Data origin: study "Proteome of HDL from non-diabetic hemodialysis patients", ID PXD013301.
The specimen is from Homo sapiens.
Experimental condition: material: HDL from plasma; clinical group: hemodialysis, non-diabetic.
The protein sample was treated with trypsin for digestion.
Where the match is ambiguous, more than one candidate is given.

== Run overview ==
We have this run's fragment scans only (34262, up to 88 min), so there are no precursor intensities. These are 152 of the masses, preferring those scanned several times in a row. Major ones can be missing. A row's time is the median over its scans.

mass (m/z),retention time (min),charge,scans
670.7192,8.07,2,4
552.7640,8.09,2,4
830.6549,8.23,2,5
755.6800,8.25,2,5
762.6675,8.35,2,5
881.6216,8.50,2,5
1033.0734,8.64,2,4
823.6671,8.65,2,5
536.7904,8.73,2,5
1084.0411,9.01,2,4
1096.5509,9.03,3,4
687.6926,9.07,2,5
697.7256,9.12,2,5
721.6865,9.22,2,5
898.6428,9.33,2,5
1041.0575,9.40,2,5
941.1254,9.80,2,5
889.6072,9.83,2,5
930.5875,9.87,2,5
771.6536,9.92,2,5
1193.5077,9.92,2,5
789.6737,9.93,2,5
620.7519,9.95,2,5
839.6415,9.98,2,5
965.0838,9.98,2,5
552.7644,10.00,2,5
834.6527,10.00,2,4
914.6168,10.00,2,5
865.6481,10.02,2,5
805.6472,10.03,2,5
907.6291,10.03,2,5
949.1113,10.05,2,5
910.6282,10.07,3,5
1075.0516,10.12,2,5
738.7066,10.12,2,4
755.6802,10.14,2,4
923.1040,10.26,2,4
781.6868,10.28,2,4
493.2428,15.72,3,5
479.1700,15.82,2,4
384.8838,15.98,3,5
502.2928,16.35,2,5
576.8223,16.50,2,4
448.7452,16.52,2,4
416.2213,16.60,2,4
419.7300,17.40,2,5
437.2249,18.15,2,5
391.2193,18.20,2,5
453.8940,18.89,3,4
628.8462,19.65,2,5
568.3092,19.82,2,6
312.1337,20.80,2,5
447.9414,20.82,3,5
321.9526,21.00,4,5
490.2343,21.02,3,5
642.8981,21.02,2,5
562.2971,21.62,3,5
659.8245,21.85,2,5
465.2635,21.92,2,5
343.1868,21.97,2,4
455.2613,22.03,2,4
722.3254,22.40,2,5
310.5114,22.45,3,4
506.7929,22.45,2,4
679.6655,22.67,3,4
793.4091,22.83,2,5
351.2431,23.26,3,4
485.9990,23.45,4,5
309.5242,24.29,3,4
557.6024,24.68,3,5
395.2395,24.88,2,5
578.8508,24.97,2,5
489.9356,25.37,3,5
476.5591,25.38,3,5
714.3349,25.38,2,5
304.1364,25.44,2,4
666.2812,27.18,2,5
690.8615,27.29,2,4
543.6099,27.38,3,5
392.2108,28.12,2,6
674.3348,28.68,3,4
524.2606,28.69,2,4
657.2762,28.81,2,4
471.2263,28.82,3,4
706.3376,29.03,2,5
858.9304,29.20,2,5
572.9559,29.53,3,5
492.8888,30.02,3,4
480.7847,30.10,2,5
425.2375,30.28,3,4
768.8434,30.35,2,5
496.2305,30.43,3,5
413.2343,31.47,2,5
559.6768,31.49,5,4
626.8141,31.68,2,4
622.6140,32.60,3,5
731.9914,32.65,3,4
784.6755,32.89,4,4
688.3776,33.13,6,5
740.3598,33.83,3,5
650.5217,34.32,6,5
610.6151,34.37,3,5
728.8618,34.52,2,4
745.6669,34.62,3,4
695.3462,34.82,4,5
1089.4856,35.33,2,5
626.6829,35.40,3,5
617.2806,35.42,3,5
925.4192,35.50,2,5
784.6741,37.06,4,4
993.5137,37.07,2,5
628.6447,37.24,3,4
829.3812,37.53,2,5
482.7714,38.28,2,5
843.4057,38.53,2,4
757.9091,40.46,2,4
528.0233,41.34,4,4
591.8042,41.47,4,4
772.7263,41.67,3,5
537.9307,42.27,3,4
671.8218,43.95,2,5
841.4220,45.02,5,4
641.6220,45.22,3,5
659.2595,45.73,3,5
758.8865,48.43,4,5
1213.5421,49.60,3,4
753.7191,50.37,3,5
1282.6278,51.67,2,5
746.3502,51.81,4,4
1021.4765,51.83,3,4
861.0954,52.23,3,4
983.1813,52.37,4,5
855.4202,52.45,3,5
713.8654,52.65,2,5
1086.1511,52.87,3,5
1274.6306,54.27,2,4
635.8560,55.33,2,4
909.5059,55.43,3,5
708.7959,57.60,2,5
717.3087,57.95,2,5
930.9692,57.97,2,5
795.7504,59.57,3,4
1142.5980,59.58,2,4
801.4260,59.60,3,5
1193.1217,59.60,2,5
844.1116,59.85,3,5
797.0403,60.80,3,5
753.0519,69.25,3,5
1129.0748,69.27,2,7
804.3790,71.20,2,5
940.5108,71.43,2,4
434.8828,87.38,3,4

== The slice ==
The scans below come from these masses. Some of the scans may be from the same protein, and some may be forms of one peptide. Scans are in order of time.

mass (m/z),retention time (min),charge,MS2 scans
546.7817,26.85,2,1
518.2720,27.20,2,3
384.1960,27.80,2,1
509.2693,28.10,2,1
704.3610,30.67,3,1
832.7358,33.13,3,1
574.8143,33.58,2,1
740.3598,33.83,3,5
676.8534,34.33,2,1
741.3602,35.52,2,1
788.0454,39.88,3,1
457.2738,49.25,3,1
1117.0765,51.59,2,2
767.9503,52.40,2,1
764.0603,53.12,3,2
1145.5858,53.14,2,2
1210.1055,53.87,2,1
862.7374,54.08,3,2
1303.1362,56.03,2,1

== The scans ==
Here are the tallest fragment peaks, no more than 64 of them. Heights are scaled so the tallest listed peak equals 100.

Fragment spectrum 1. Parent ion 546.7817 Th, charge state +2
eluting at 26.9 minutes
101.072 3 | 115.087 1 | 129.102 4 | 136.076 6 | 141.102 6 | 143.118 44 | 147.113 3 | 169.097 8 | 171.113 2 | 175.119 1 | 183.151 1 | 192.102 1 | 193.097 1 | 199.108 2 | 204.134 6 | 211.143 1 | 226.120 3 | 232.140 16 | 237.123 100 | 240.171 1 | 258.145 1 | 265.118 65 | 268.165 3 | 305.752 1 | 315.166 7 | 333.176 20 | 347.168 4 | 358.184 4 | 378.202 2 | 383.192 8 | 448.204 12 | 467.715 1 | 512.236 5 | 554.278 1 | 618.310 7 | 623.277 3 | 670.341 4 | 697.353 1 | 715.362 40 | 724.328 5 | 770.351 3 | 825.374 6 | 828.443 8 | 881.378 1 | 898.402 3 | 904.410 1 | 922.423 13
Identified fragments:
129.10	y1-18
136.08	Y immonium
141.10	internal PA-28
143.12	internal AV-28
147.11	y1
169.10	internal PA
171.11	internal AV
183.15	internal LP-28
211.14	internal LP
237.12	a2
265.12	b2
268.17	internal PAV
315.17	y2-18
333.18	y2
358.18	y6^2+
378.20	b3
383.19	internal PAVD
448.20	y3
618.31	y5
697.35	y6-18
715.36	y6
828.44	y7
Likeliest peptide: TYLPAVDE[+57.0215]K
ID confidence: 0.75
Close rivals: none
From: Apolipoprotein C-II (APOC2, P02655), if the peptide is right

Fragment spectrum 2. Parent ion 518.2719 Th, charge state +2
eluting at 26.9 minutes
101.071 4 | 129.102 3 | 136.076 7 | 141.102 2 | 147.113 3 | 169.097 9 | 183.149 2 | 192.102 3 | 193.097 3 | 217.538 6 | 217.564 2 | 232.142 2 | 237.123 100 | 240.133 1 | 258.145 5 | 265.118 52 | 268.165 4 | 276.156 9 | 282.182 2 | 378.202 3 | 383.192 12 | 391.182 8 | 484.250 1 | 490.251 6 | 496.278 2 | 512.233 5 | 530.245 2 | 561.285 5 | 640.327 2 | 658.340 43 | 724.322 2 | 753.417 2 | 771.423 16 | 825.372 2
Identified fragments:
129.10	y1-18
136.08	Y immonium
141.10	internal PA-28
147.11	y1
169.10	internal PA
237.12	a2
258.15	y2-18
265.12	b2
268.17	internal PAV
276.16	y2
282.18	internal LPA
378.20	b3
383.19	internal PAVD
391.18	y3
490.25	y4
512.23	internal PAVDE
561.29	y5
640.33	y6-18
658.34	y6
753.42	y7-18
771.42	y7
Likeliest peptide: TYLPAVDEK
ID confidence: 0.99
Close rivals: none
From: Apolipoprotein C-II (APOC2, P02655)

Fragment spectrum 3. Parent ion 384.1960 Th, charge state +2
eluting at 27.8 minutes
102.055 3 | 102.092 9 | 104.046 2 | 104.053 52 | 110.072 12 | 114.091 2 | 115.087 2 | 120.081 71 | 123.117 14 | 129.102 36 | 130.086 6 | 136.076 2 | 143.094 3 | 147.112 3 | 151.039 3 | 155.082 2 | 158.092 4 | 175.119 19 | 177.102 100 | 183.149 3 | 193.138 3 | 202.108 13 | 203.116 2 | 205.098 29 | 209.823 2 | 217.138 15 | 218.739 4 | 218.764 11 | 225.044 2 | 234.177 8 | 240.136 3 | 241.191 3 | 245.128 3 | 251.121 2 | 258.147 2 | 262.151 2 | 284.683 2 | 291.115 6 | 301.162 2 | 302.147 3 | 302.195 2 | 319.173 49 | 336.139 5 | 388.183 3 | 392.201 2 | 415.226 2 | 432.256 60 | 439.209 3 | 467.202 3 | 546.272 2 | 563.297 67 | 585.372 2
Identified fragments:
104.05	M immonium
120.08	F immonium
158.09	y1-17
175.12	y1
177.10	a2
205.10	b2
240.14	internal LGS-18
245.13	y2-17
258.15	internal LGS
262.15	y2
301.16	y3-18
302.15	y3-17
319.17	y3
336.14	b3
392.20	internal FML
415.23	y4-17
432.26	y4
546.27	y5-17
563.30	y5
Likeliest peptide: GFMLGSR
ID confidence: 0.99
Close rivals: none
From: Anthrax toxin receptor 2 (ANTXR2, P58335)

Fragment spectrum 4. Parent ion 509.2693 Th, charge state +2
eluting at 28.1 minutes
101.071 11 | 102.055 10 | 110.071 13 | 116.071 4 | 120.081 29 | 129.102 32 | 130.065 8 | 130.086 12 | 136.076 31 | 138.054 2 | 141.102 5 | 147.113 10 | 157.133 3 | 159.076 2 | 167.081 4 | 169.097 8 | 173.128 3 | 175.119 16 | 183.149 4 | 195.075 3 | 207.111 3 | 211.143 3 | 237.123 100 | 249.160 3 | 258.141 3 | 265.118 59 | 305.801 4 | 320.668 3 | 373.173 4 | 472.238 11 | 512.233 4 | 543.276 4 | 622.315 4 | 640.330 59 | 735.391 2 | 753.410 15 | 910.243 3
Compared with scan 2, the neutral mass is about 18.01 Da lighter. The peaks in common include that scan's b2 and y1. Moved by the same mass: that scan's y3 to 373.17, y4 to 472.24, y5 to 543.28, y6 to 640.33, y7 to 753.41.
Identified fragments:
102.06	E immonium
129.10	y1-18
130.09	y1-17
136.08	Y immonium
141.10	internal PA-28
147.11	y1
169.10	internal PA
183.15	internal LP-28
211.14	internal LP
237.12	a2
258.14	y2-18
265.12	b2
320.67	y6^2+
373.17	y3
472.24	y4
543.28	y5
622.32	y6-18
640.33	y6
753.41	y7
Likeliest peptide: TYLPAVD[-18.0106]EK
ID confidence: 0.55
Close rivals: TYLPAVDE[-18.0106]K 0.30
Same sequence; the site is what is uncertain.
From: Apolipoprotein C-II (APOC2, P02655)

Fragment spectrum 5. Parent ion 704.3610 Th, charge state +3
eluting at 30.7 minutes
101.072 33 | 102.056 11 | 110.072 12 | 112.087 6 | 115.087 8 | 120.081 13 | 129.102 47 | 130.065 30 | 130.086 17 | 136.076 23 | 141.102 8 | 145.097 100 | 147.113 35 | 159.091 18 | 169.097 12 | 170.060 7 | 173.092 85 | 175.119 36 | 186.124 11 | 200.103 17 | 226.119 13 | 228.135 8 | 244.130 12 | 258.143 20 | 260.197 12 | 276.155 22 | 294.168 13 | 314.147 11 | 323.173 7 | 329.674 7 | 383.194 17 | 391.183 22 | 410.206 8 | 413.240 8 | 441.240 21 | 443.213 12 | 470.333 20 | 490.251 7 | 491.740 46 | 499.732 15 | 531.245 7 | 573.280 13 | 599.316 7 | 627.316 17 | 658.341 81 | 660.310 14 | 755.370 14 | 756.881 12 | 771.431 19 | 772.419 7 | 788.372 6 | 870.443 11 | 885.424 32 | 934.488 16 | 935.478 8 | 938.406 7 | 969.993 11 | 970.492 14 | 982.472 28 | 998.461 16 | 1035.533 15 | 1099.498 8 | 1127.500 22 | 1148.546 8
Identified fragments:
101.07	Q immonium
102.06	E immonium
129.10	y1-18
130.09	y1-17
136.08	Y immonium
141.10	internal PA-28
145.10	a2
147.11	y1
169.10	internal PA
173.09	b2
200.10	internal AQ
226.12	b3-18
228.14	internal NL
244.13	b3
258.14	y2-18
276.16	y2
314.15	internal AQN
329.67	y6^2+
383.19	internal PAVD
391.18	y3
490.25	y4
599.32	b6
658.34	y6
756.88	y12^2+
771.43	y7
870.44	y14^2+
934.49	y8
969.99	y16^2+
970.49	y16^2+ 13C
1035.53	y9
Likeliest peptide: TAAQNLYEK[+57.0215]TYLPAVDEK
ID confidence: 0.45
Close rivals: TAAQNLYE[+57.0215]KTYLPAVDEK 0.30
Same sequence; the site is what is uncertain.
From: Apolipoprotein C-II (APOC2, P02655), if the peptide is right

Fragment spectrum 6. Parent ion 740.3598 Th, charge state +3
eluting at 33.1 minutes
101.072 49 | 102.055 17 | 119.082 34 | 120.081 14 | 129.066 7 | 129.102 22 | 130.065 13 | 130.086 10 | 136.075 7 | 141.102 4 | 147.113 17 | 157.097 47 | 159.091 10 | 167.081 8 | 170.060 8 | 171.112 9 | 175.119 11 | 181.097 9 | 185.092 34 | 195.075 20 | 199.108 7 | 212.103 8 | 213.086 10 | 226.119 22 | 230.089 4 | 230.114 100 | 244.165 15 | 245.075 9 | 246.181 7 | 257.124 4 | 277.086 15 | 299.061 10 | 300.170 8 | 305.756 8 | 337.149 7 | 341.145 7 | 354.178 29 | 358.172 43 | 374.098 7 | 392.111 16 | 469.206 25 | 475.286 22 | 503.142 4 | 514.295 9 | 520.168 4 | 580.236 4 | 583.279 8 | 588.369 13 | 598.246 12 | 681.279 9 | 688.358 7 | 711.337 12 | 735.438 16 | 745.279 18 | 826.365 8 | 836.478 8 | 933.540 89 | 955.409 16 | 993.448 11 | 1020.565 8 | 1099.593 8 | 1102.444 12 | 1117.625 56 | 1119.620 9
Identified fragments:
101.07	Q immonium
102.06	E immonium
120.08	F immonium
129.10	y1-18
130.09	y1-17
147.11	y1
157.10	internal PS-28
167.08	internal PS-18
171.11	internal PT-28
181.10	internal PT-18
185.09	internal PS
199.11	internal PT
212.10	b2-18
213.09	b2-17
226.12	internal QP
230.11	b2
245.08	internal DE
246.18	y2
257.12	internal QQ
277.09	internal EM[+15.9949]
341.15	b3-17
354.18	internal QQP
358.17	b3
374.10	internal DEM[+15.9949]-18
392.11	internal DEM[+15.9949]
469.21	internal PQQD
475.29	y4
520.17	internal QDEM[+15.9949]
583.28	b5
588.37	y5
598.25	internal PQQDE
688.36	y12-18^2+
711.34	b6
735.44	y6
745.28	internal PQQDEM[+15.9949]
826.37	b7
836.48	y7
933.54	y8
955.41	b8
1020.57	y9
1102.44	b9
1117.63	y10
Likeliest peptide: TQQPQQDEM[+15.9949]PSPTFLTQVK
ID confidence: 0.99
Close rivals: none
From: Apolipoprotein C-II (APOC2, P02655)

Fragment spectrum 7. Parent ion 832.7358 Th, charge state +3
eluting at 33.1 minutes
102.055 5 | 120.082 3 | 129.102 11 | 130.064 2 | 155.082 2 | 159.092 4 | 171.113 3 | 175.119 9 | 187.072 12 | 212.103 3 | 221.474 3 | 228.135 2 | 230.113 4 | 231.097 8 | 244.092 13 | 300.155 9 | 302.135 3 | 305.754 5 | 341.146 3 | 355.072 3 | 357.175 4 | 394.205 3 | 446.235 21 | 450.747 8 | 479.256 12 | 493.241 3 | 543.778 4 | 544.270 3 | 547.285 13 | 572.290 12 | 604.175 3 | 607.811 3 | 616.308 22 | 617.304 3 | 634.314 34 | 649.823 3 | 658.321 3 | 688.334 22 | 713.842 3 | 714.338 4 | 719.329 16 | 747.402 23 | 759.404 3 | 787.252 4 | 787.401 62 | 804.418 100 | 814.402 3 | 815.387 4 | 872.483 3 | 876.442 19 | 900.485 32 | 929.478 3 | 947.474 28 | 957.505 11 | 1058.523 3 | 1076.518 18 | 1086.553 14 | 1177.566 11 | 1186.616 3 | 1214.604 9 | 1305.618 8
Identified fragments:
102.06	E immonium
129.10	y1-18
159.09	W immonium
171.11	b2
300.16	b3
302.14	internal DSV
493.24	internal SNKY
544.27	y9^2+
616.31	y11^2+
617.30	b5
688.33	b6
759.40	a7
787.40	b7
900.49	b8
Likeliest peptide: GLEW[+31.9898]VAVISYDGSNKYYADSVK
ID confidence: 0.40
Close rivals: none
From: Immunoglobulin heavy variable 3-30-5 (IGHV3-30-5, P0DP03) (or a close relative), if the peptide is right

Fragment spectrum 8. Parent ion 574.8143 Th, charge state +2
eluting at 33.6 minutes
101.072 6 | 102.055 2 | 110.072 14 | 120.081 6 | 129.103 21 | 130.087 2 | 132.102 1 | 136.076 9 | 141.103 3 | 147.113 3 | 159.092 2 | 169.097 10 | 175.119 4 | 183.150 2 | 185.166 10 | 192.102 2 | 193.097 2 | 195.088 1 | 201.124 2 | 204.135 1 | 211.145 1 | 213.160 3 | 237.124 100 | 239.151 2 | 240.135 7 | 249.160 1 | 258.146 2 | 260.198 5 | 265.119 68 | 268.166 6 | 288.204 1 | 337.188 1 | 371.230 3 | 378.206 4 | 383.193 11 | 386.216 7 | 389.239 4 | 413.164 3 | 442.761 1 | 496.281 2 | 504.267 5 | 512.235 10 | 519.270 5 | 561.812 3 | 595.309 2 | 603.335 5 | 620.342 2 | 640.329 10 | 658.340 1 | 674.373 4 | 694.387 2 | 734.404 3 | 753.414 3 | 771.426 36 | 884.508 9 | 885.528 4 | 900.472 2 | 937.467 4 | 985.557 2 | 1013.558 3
Against scan 2, this peptide measures about 113.08 Da heavier. The peaks in common include scan 2's b2 and b3. Moved by the same mass: that scan's y1 to 260.20 (y2 here), y2 to 389.24 (y3 here), y3 to 504.27 (y4 here), y4 to 603.34 (y5 here), y5 to 674.37 (y6 here).
Identified fragments:
102.06	E immonium
132.10	y1
136.08	Y immonium
141.10	internal PA-28
169.10	internal PA
183.15	internal LP-28
211.15	internal LP
237.12	a2
240.14	internal EK-18
258.15	internal EK
260.20	y2
265.12	b2
268.17	internal PAV
371.23	y3-18
378.21	b3
383.19	internal PAVD
386.22	y7^2+
389.24	y3
442.76	y8^2+
504.27	y4
512.24	internal PAVDE
603.34	y5
640.33	internal PAVDEK
674.37	y6
753.41	y7-18
771.43	y7
884.51	y8
Likeliest peptide: TYLPAVDEKL
ID confidence: 0.99
Close rivals: none
From: Apolipoprotein C-II (APOC2, P02655)

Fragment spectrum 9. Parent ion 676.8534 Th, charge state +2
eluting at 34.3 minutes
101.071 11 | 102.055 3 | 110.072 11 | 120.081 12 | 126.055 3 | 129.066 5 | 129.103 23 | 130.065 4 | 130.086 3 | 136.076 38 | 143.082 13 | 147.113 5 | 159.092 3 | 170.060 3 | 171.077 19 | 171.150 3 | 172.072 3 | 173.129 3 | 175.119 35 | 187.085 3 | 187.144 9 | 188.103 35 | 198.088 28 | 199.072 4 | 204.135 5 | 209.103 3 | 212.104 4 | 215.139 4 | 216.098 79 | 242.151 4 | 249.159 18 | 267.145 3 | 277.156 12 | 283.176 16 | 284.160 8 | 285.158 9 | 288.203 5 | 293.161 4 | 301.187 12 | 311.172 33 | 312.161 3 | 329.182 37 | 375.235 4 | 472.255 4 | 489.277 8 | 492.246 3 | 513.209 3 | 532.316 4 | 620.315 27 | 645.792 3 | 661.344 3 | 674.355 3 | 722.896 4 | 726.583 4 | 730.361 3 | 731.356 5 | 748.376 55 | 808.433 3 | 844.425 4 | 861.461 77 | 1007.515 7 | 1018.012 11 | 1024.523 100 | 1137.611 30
Identified fragments:
101.07	Q immonium
136.08	Y immonium
175.12	y1
187.14	internal TL-28
188.10	a2
198.09	b2-18
199.07	b2-17
215.14	internal TL
216.10	b2
242.15	internal LQ
249.16	internal LY-28
277.16	internal LY
288.20	y2
301.19	a3
311.17	b3-18
329.18	b3
375.24	y3
472.26	y4-17
489.28	y4
492.25	b4
620.32	y5
730.36	y6-18
731.36	y6-17
748.38	y6
861.46	y7
1024.52	y8
1137.61	y9
Likeliest peptide: NTLYLQMNSLR
ID confidence: 0.99
Close rivals: none
From: Immunoglobulin heavy variable 3-30-5 (IGHV3-30-5, P0DP03) (or a close relative)

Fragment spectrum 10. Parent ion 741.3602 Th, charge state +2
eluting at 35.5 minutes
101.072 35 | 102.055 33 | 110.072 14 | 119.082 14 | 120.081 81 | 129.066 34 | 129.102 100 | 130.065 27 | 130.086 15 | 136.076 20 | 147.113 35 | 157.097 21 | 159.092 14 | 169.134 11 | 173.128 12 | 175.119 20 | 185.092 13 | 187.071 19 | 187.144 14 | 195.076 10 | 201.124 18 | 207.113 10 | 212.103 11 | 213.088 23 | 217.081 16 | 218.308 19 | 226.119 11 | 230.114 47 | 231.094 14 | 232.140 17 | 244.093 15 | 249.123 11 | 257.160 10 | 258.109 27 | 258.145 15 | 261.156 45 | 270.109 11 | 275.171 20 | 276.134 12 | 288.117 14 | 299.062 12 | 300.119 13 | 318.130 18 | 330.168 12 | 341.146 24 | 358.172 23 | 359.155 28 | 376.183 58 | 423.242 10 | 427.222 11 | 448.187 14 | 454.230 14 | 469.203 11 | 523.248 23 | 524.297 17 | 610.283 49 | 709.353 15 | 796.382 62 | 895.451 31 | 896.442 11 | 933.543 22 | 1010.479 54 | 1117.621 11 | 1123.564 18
Identified fragments:
101.07	a2
102.06	E immonium
120.08	F immonium
129.07	b2
129.10	y1-18
130.09	y1-17
147.11	y1
187.07	internal GE
230.11	a3
258.11	b3
261.16	y3
270.11	internal GET-18
288.12	internal GET
330.17	internal TLD
341.15	b4-18
358.17	y4-18
359.16	b4
376.18	y4
454.23	b5-18
523.25	y5
610.28	y6
709.35	y7
796.38	y8
895.45	y9
1010.48	y10
1123.56	y11
Likeliest peptide: AGETLDVSVSFN[+0.9840]GGK
ID confidence: 0.99
Close rivals: none
From: Anthrax toxin receptor 2 (ANTXR2, P58335)

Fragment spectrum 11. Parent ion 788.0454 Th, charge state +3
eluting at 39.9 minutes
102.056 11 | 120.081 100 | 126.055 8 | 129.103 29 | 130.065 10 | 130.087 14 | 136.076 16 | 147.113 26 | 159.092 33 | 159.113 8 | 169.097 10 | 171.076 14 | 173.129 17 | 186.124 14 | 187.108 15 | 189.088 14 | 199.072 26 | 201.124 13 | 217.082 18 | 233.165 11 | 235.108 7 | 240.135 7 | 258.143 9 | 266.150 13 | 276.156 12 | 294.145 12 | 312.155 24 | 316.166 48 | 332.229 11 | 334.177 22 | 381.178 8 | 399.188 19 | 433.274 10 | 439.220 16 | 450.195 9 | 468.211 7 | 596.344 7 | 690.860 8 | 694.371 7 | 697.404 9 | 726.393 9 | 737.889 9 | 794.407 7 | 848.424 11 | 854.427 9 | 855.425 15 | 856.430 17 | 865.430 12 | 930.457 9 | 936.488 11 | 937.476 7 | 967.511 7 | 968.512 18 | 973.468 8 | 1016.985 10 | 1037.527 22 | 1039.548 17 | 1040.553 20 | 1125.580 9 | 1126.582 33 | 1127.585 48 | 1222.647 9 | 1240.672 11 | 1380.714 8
Identified fragments:
102.06	a1
129.10	y1-18
130.09	y1-17
136.08	Y immonium
147.11	y1
159.09	W immonium
189.09	a2
199.07	b2-18
217.08	b2
258.14	y2-18
276.16	y2
312.16	b3-18
399.19	b4-18
439.22	y3
690.86	y12^2+
794.41	y6
848.42	y14^2+
936.49	y8
973.47	y16^2+
1016.99	y17^2+
1037.53	y9
1222.65	y10
1380.71	y12
Likeliest peptide: ESLSSYWESAK[+57.0215]TAAQNLYEK
ID confidence: 0.90
Close rivals: none
From: Apolipoprotein C-II (APOC2, P02655)

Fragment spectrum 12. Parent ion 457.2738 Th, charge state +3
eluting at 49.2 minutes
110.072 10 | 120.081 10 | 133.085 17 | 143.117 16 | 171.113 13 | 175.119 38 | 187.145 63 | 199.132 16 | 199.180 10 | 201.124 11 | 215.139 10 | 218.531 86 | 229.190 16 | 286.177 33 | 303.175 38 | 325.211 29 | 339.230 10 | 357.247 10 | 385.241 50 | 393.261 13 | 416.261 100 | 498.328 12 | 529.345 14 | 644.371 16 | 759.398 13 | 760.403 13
Identified fragments:
143.12	internal AV-28
171.11	internal AV
175.12	y1
187.15	a2
215.14	b2
286.18	b3
303.18	y2
357.25	a4
385.24	b4
416.26	y3
498.33	b5
529.35	y4
644.37	y5
759.40	y6
Likeliest peptide: TIAVLLDDILQR
ID confidence: 0.99
Close rivals: none
From: Coiled-coil domain-containing protein 126 (CCDC126, Q96EE4)

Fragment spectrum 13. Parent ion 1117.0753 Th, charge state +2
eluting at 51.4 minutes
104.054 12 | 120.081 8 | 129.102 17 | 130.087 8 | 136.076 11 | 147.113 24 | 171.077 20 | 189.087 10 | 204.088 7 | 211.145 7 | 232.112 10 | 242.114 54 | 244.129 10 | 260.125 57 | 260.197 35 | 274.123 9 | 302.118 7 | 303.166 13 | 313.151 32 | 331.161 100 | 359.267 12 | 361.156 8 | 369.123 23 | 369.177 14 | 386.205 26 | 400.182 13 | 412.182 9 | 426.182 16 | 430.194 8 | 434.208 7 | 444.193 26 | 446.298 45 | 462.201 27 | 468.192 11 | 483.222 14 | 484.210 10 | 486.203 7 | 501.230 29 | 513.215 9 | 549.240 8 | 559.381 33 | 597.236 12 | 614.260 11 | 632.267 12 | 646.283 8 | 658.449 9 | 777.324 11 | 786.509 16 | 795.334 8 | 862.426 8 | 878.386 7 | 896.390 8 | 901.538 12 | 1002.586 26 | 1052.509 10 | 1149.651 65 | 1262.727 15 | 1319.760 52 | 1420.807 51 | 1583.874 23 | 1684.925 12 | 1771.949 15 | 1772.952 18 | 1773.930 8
Identified fragments:
104.05	M immonium
120.08	F immonium
129.10	y1-18
130.09	y1-17
136.08	Y immonium
147.11	y1
171.08	b2-18
189.09	b2
242.11	b3-18
244.13	internal TAA
260.13	b3
260.20	y2
274.12	internal AAM
303.17	a4
313.15	b4-18
331.16	b4
359.27	y3
361.16	internal AAMS
434.21	a5
444.19	b5-18
446.30	y4
462.20	b5
549.24	b6
559.38	y5
632.27	b7-18
658.45	y6
786.51	y7
795.33	b8-18
896.39	b9-18
901.54	y8
1002.59	y9
1149.65	y10
1262.73	y11
1319.76	y12
1420.81	y13
1583.87	y14
1684.93	y15
1771.95	y16
1772.95	y16 13C
Likeliest peptide: STAAMSTYTGIFTDQVLSVLK
ID confidence: 0.99
Close rivals: none
From: Apolipoprotein C-II (APOC2, P02655)

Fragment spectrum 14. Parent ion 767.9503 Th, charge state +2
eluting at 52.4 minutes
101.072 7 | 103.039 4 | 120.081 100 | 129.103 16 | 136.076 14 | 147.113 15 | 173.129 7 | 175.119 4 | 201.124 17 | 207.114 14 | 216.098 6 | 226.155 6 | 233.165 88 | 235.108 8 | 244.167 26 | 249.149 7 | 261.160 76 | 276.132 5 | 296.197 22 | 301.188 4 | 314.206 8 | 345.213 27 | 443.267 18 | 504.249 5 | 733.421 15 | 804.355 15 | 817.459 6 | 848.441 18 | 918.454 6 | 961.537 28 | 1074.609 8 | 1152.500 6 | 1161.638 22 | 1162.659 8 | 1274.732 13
Identified fragments:
101.07	Q immonium
120.08	F immonium
129.10	y1-18
147.11	y1
173.13	internal LS-28
201.12	internal LS
226.16	y2-18
233.17	a2
244.17	y2
261.16	b2
276.13	internal FQ
296.20	internal LSL-18
314.21	internal LSL
345.21	y3
443.27	b4-18
733.42	y6
848.44	y7
961.54	y8
1074.61	y9
1161.64	y10
1274.73	y11
Likeliest peptide: LFLSLLDFQITPK
ID confidence: 0.99
Close rivals: none
From: Cholesteryl ester transfer protein (CETP, P11597)

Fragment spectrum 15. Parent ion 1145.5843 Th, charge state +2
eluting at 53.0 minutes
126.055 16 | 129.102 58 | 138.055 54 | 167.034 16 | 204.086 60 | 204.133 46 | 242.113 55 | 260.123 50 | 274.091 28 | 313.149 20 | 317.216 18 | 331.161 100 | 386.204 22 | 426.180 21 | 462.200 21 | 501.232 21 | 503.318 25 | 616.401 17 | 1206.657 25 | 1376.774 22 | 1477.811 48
Identified fragments: none
Likeliest peptide: unknown

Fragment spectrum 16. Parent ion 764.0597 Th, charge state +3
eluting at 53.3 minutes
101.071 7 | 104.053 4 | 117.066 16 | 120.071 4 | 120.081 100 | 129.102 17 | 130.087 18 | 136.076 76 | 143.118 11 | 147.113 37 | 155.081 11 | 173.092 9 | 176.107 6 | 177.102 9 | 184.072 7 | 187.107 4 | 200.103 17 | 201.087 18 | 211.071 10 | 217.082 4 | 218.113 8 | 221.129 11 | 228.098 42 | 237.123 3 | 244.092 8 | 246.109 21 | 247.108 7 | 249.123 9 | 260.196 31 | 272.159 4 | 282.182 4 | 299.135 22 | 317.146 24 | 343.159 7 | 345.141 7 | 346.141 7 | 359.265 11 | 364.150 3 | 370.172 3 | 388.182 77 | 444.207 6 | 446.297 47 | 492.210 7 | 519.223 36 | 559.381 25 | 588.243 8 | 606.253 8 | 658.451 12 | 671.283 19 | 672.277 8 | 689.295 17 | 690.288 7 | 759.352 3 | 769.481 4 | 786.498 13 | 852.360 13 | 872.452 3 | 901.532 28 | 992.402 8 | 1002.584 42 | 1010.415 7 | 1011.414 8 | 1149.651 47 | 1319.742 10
Relative to scan 13, the neutral mass is about 57.02 Da heavier. Recurring here: scan 13's y2, y3, y4, y5, y6, y8, y9 and y10. Moved by the same mass: that scan's b2 to 246.11, b3 to 317.15, b4 to 388.18, b5 to 519.22, b6 to 606.25.
Identified fragments:
101.07	Q immonium
104.05	M immonium
117.07	a1
120.08	F immonium
129.10	y1-18
130.09	y1-17
136.08	Y immonium
147.11	y1
155.08	internal TA-18
173.09	internal TA
187.11	internal SV
217.08	internal TD
218.11	a2
221.13	internal FT-28
228.10	b2-18
244.09	internal DQ
246.11	b2
249.12	internal FT
260.20	y2
272.16	internal TGI
299.14	b3-18
317.15	b3
343.16	internal DQV
345.14	internal TDQ
346.14	internal FTD-18
359.27	y3
364.15	internal FTD
370.17	b4-18
388.18	b4
444.21	internal TDQV
446.30	y4
492.21	internal FTDQ
519.22	b5
559.38	y5
588.24	b6-18
606.25	b6
658.45	y6
689.30	b7-18
769.48	y7-17
852.36	b8-18
901.53	y8
1002.58	y9
1010.42	b10-18
1011.41	b10-18 13C
1149.65	y10
Likeliest peptide: [+57.0215]-STAAMSTYTGIFTDQVLSVLK
ID confidence: 0.75
Close rivals: none
From: Apolipoprotein C-II (APOC2, P02655), if the peptide is right

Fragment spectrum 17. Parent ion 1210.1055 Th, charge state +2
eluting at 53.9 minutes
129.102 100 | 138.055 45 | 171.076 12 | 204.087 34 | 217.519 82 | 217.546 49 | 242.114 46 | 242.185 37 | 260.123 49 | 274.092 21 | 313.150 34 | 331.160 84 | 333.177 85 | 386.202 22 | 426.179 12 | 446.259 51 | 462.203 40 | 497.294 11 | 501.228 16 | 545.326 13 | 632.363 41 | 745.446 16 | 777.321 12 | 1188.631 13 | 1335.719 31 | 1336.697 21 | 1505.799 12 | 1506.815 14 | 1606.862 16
Compared with scan 13, the neutral mass is about 186.06 Da heavier. Recurring here: that scan's b3, b4 and b5. Shifted by that mass: that scan's y1 to 333.18 (y3 here), y2 to 446.26 (y4 here), y3 to 545.33 (y5 here), y4 to 632.36 (y6 here), y5 to 745.45 (y7 here).
Identified fragments:
171.08	b2-18
242.11	b3-18
242.19	internal LK
260.12	b3
313.15	b4-18
331.16	b4
333.18	y3
446.26	y4
462.20	b5
545.33	y5
632.36	y6
745.45	y7
1188.63	y11
1335.72	y12
1505.80	y14
1506.82	y14 13C
1606.86	y15
Likeliest peptide: STAAMSTYTGIFTDQVLSVLKGE
ID confidence: 0.99
Close rivals: none
From: Apolipoprotein C-II (APOC2, P02655)

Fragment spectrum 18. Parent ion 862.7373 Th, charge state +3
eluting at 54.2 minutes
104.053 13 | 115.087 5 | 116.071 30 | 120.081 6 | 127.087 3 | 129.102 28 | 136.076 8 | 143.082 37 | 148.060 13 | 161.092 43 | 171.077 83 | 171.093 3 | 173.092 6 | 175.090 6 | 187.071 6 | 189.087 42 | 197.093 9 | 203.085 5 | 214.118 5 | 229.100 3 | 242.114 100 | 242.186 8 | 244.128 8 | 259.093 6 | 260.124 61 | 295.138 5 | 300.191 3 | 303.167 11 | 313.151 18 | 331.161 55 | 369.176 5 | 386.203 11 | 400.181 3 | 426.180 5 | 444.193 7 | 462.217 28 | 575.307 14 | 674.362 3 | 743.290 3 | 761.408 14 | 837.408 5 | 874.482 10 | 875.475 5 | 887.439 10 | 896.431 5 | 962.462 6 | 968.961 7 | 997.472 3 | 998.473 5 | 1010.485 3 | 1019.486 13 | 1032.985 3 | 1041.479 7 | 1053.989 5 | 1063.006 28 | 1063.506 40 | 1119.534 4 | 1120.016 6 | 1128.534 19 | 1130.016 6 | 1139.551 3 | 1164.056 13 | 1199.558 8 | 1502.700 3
Compared with scan 17, the neutral mass is about 166.99 Da heavier. Shared peaks include that scan's b3 and b4. Moved by the same mass: scan 17's y12 to 1502.70 (y13 here).
Identified fragments:
104.05	M immonium
115.09	internal AA-28
120.08	F immonium
136.08	Y immonium
143.08	internal AA
148.06	y1
161.09	a2
171.08	b2-18
173.09	internal TA
175.09	internal AM-28
187.07	internal GE
189.09	b2
203.09	internal AM
242.11	b3-18
242.19	internal LK
244.13	internal TAA
259.09	y2-18
260.12	b3
300.19	internal VLS
303.17	a4
313.15	b4-18
331.16	b4
444.19	b5-18
462.22	y4
575.31	y5
674.36	y6
761.41	y7
874.48	y8
887.44	y16^2+
968.96	y17^2+
1010.49	y18-18^2+
1019.49	y18^2+
1053.99	y19-18^2+
1063.01	y19^2+
1063.51	y19^2+ 13C
1119.53	y20-18^2+
1120.02	y20-17^2+
1128.53	y20^2+
1164.06	y21^2+
1199.56	y22^2+
1502.70	y13
Likeliest peptide: STAAMSTYTGIFTDQVLSVLKGEE + a calcium ion in place of two protons (+37.947 Da) (site open)
ID confidence: 0.90
Close rivals: none
From: Apolipoprotein C-II (APOC2, P02655)

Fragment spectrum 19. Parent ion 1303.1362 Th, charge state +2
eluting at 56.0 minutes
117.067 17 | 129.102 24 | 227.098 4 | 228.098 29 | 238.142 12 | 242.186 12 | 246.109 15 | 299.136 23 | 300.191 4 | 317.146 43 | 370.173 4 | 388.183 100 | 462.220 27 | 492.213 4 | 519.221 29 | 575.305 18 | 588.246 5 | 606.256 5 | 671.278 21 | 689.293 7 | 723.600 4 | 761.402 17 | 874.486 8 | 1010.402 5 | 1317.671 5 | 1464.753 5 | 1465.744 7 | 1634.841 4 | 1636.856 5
Against scan 18, the neutral mass is about 19.07 Da heavier. The peaks in common include that scan's y4, y5, y7 and y8.
Identified fragments:
117.07	a1
228.10	b2-18
242.19	internal LK
246.11	b2
299.14	b3-18
300.19	internal VLS
317.15	b3
370.17	b4-18
388.18	b4
462.22	y4
519.22	b5
575.31	y5
588.25	b6-18
606.26	b6
689.29	b7-18
761.40	y7
874.49	y8
1317.67	y12
1464.75	y13
1465.74	y13 13C
1634.84	y15
Likeliest peptide: [+57.0215]-STAAMSTYTGIFTDQVLSVLKGEE
ID confidence: 0.75
Close rivals: none
From: Apolipoprotein C-II (APOC2, P02655), if the peptide is right

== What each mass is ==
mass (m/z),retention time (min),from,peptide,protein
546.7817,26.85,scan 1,TYLPAVDE[+57.0215]K (uncertain),"APOC2, if the peptide is right"
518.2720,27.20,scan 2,TYLPAVDEK,APOC2
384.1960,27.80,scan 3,GFMLGSR,ANTXR2
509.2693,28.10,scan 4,TYLPAVD[-18.0106]EK (site uncertain),APOC2
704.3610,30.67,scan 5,TAAQNLYEK[+57.0215]TYLPAVDEK (only a guess),"APOC2, if the peptide is right"
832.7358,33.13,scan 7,GLEW[+31.9898]VAVISYDGSNKYYADSVK (only a guess),"IGHV3-30-5 (or a close relative), if the peptide is right"
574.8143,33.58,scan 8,TYLPAVDEKL,APOC2
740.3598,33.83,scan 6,TQQPQQDEM[+15.9949]PSPTFLTQVK,APOC2
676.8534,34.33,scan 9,NTLYLQMNSLR,IGHV3-30-5 (or a close relative)
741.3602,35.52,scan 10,AGETLDVSVSFN[+0.9840]GGK,ANTXR2
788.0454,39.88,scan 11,ESLSSYWESAK[+57.0215]TAAQNLYEK,APOC2
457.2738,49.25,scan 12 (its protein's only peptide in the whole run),TIAVLLDDILQR,CCDC126 (rests on one peptide)
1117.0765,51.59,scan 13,STAAMSTYTGIFTDQVLSVLK,APOC2
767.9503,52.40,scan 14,LFLSLLDFQITPK,CETP
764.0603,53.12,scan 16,[+57.0215]-STAAMSTYTGIFTDQVLSVLK (uncertain),"APOC2, if the peptide is right"
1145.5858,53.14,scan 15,unlabelled,-
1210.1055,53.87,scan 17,STAAMSTYTGIFTDQVLSVLKGE,APOC2
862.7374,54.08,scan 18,STAAMSTYTGIFTDQVLSVLKGEE + a calcium ion in place of two protons (+37.947 Da) (site open),APOC2
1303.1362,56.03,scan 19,[+57.0215]-STAAMSTYTGIFTDQVLSVLKGEE (uncertain),"APOC2, if the peptide is right"

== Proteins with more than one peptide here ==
- Scans 2, 4, 6, 8, 11, 13, 17 and 18: 7 peptides of Apolipoprotein C-II (APOC2, P02655). These scans cover residues 23-71 and 78-101 of its 101 residues. Scans 1, 5, 16 and 19 may belong here too.
- Scans 3 and 10: 2 peptides of Anthrax toxin receptor 2 (ANTXR2, P58335). These scans cover residues 243-249 and 287-301 of its 489 residues.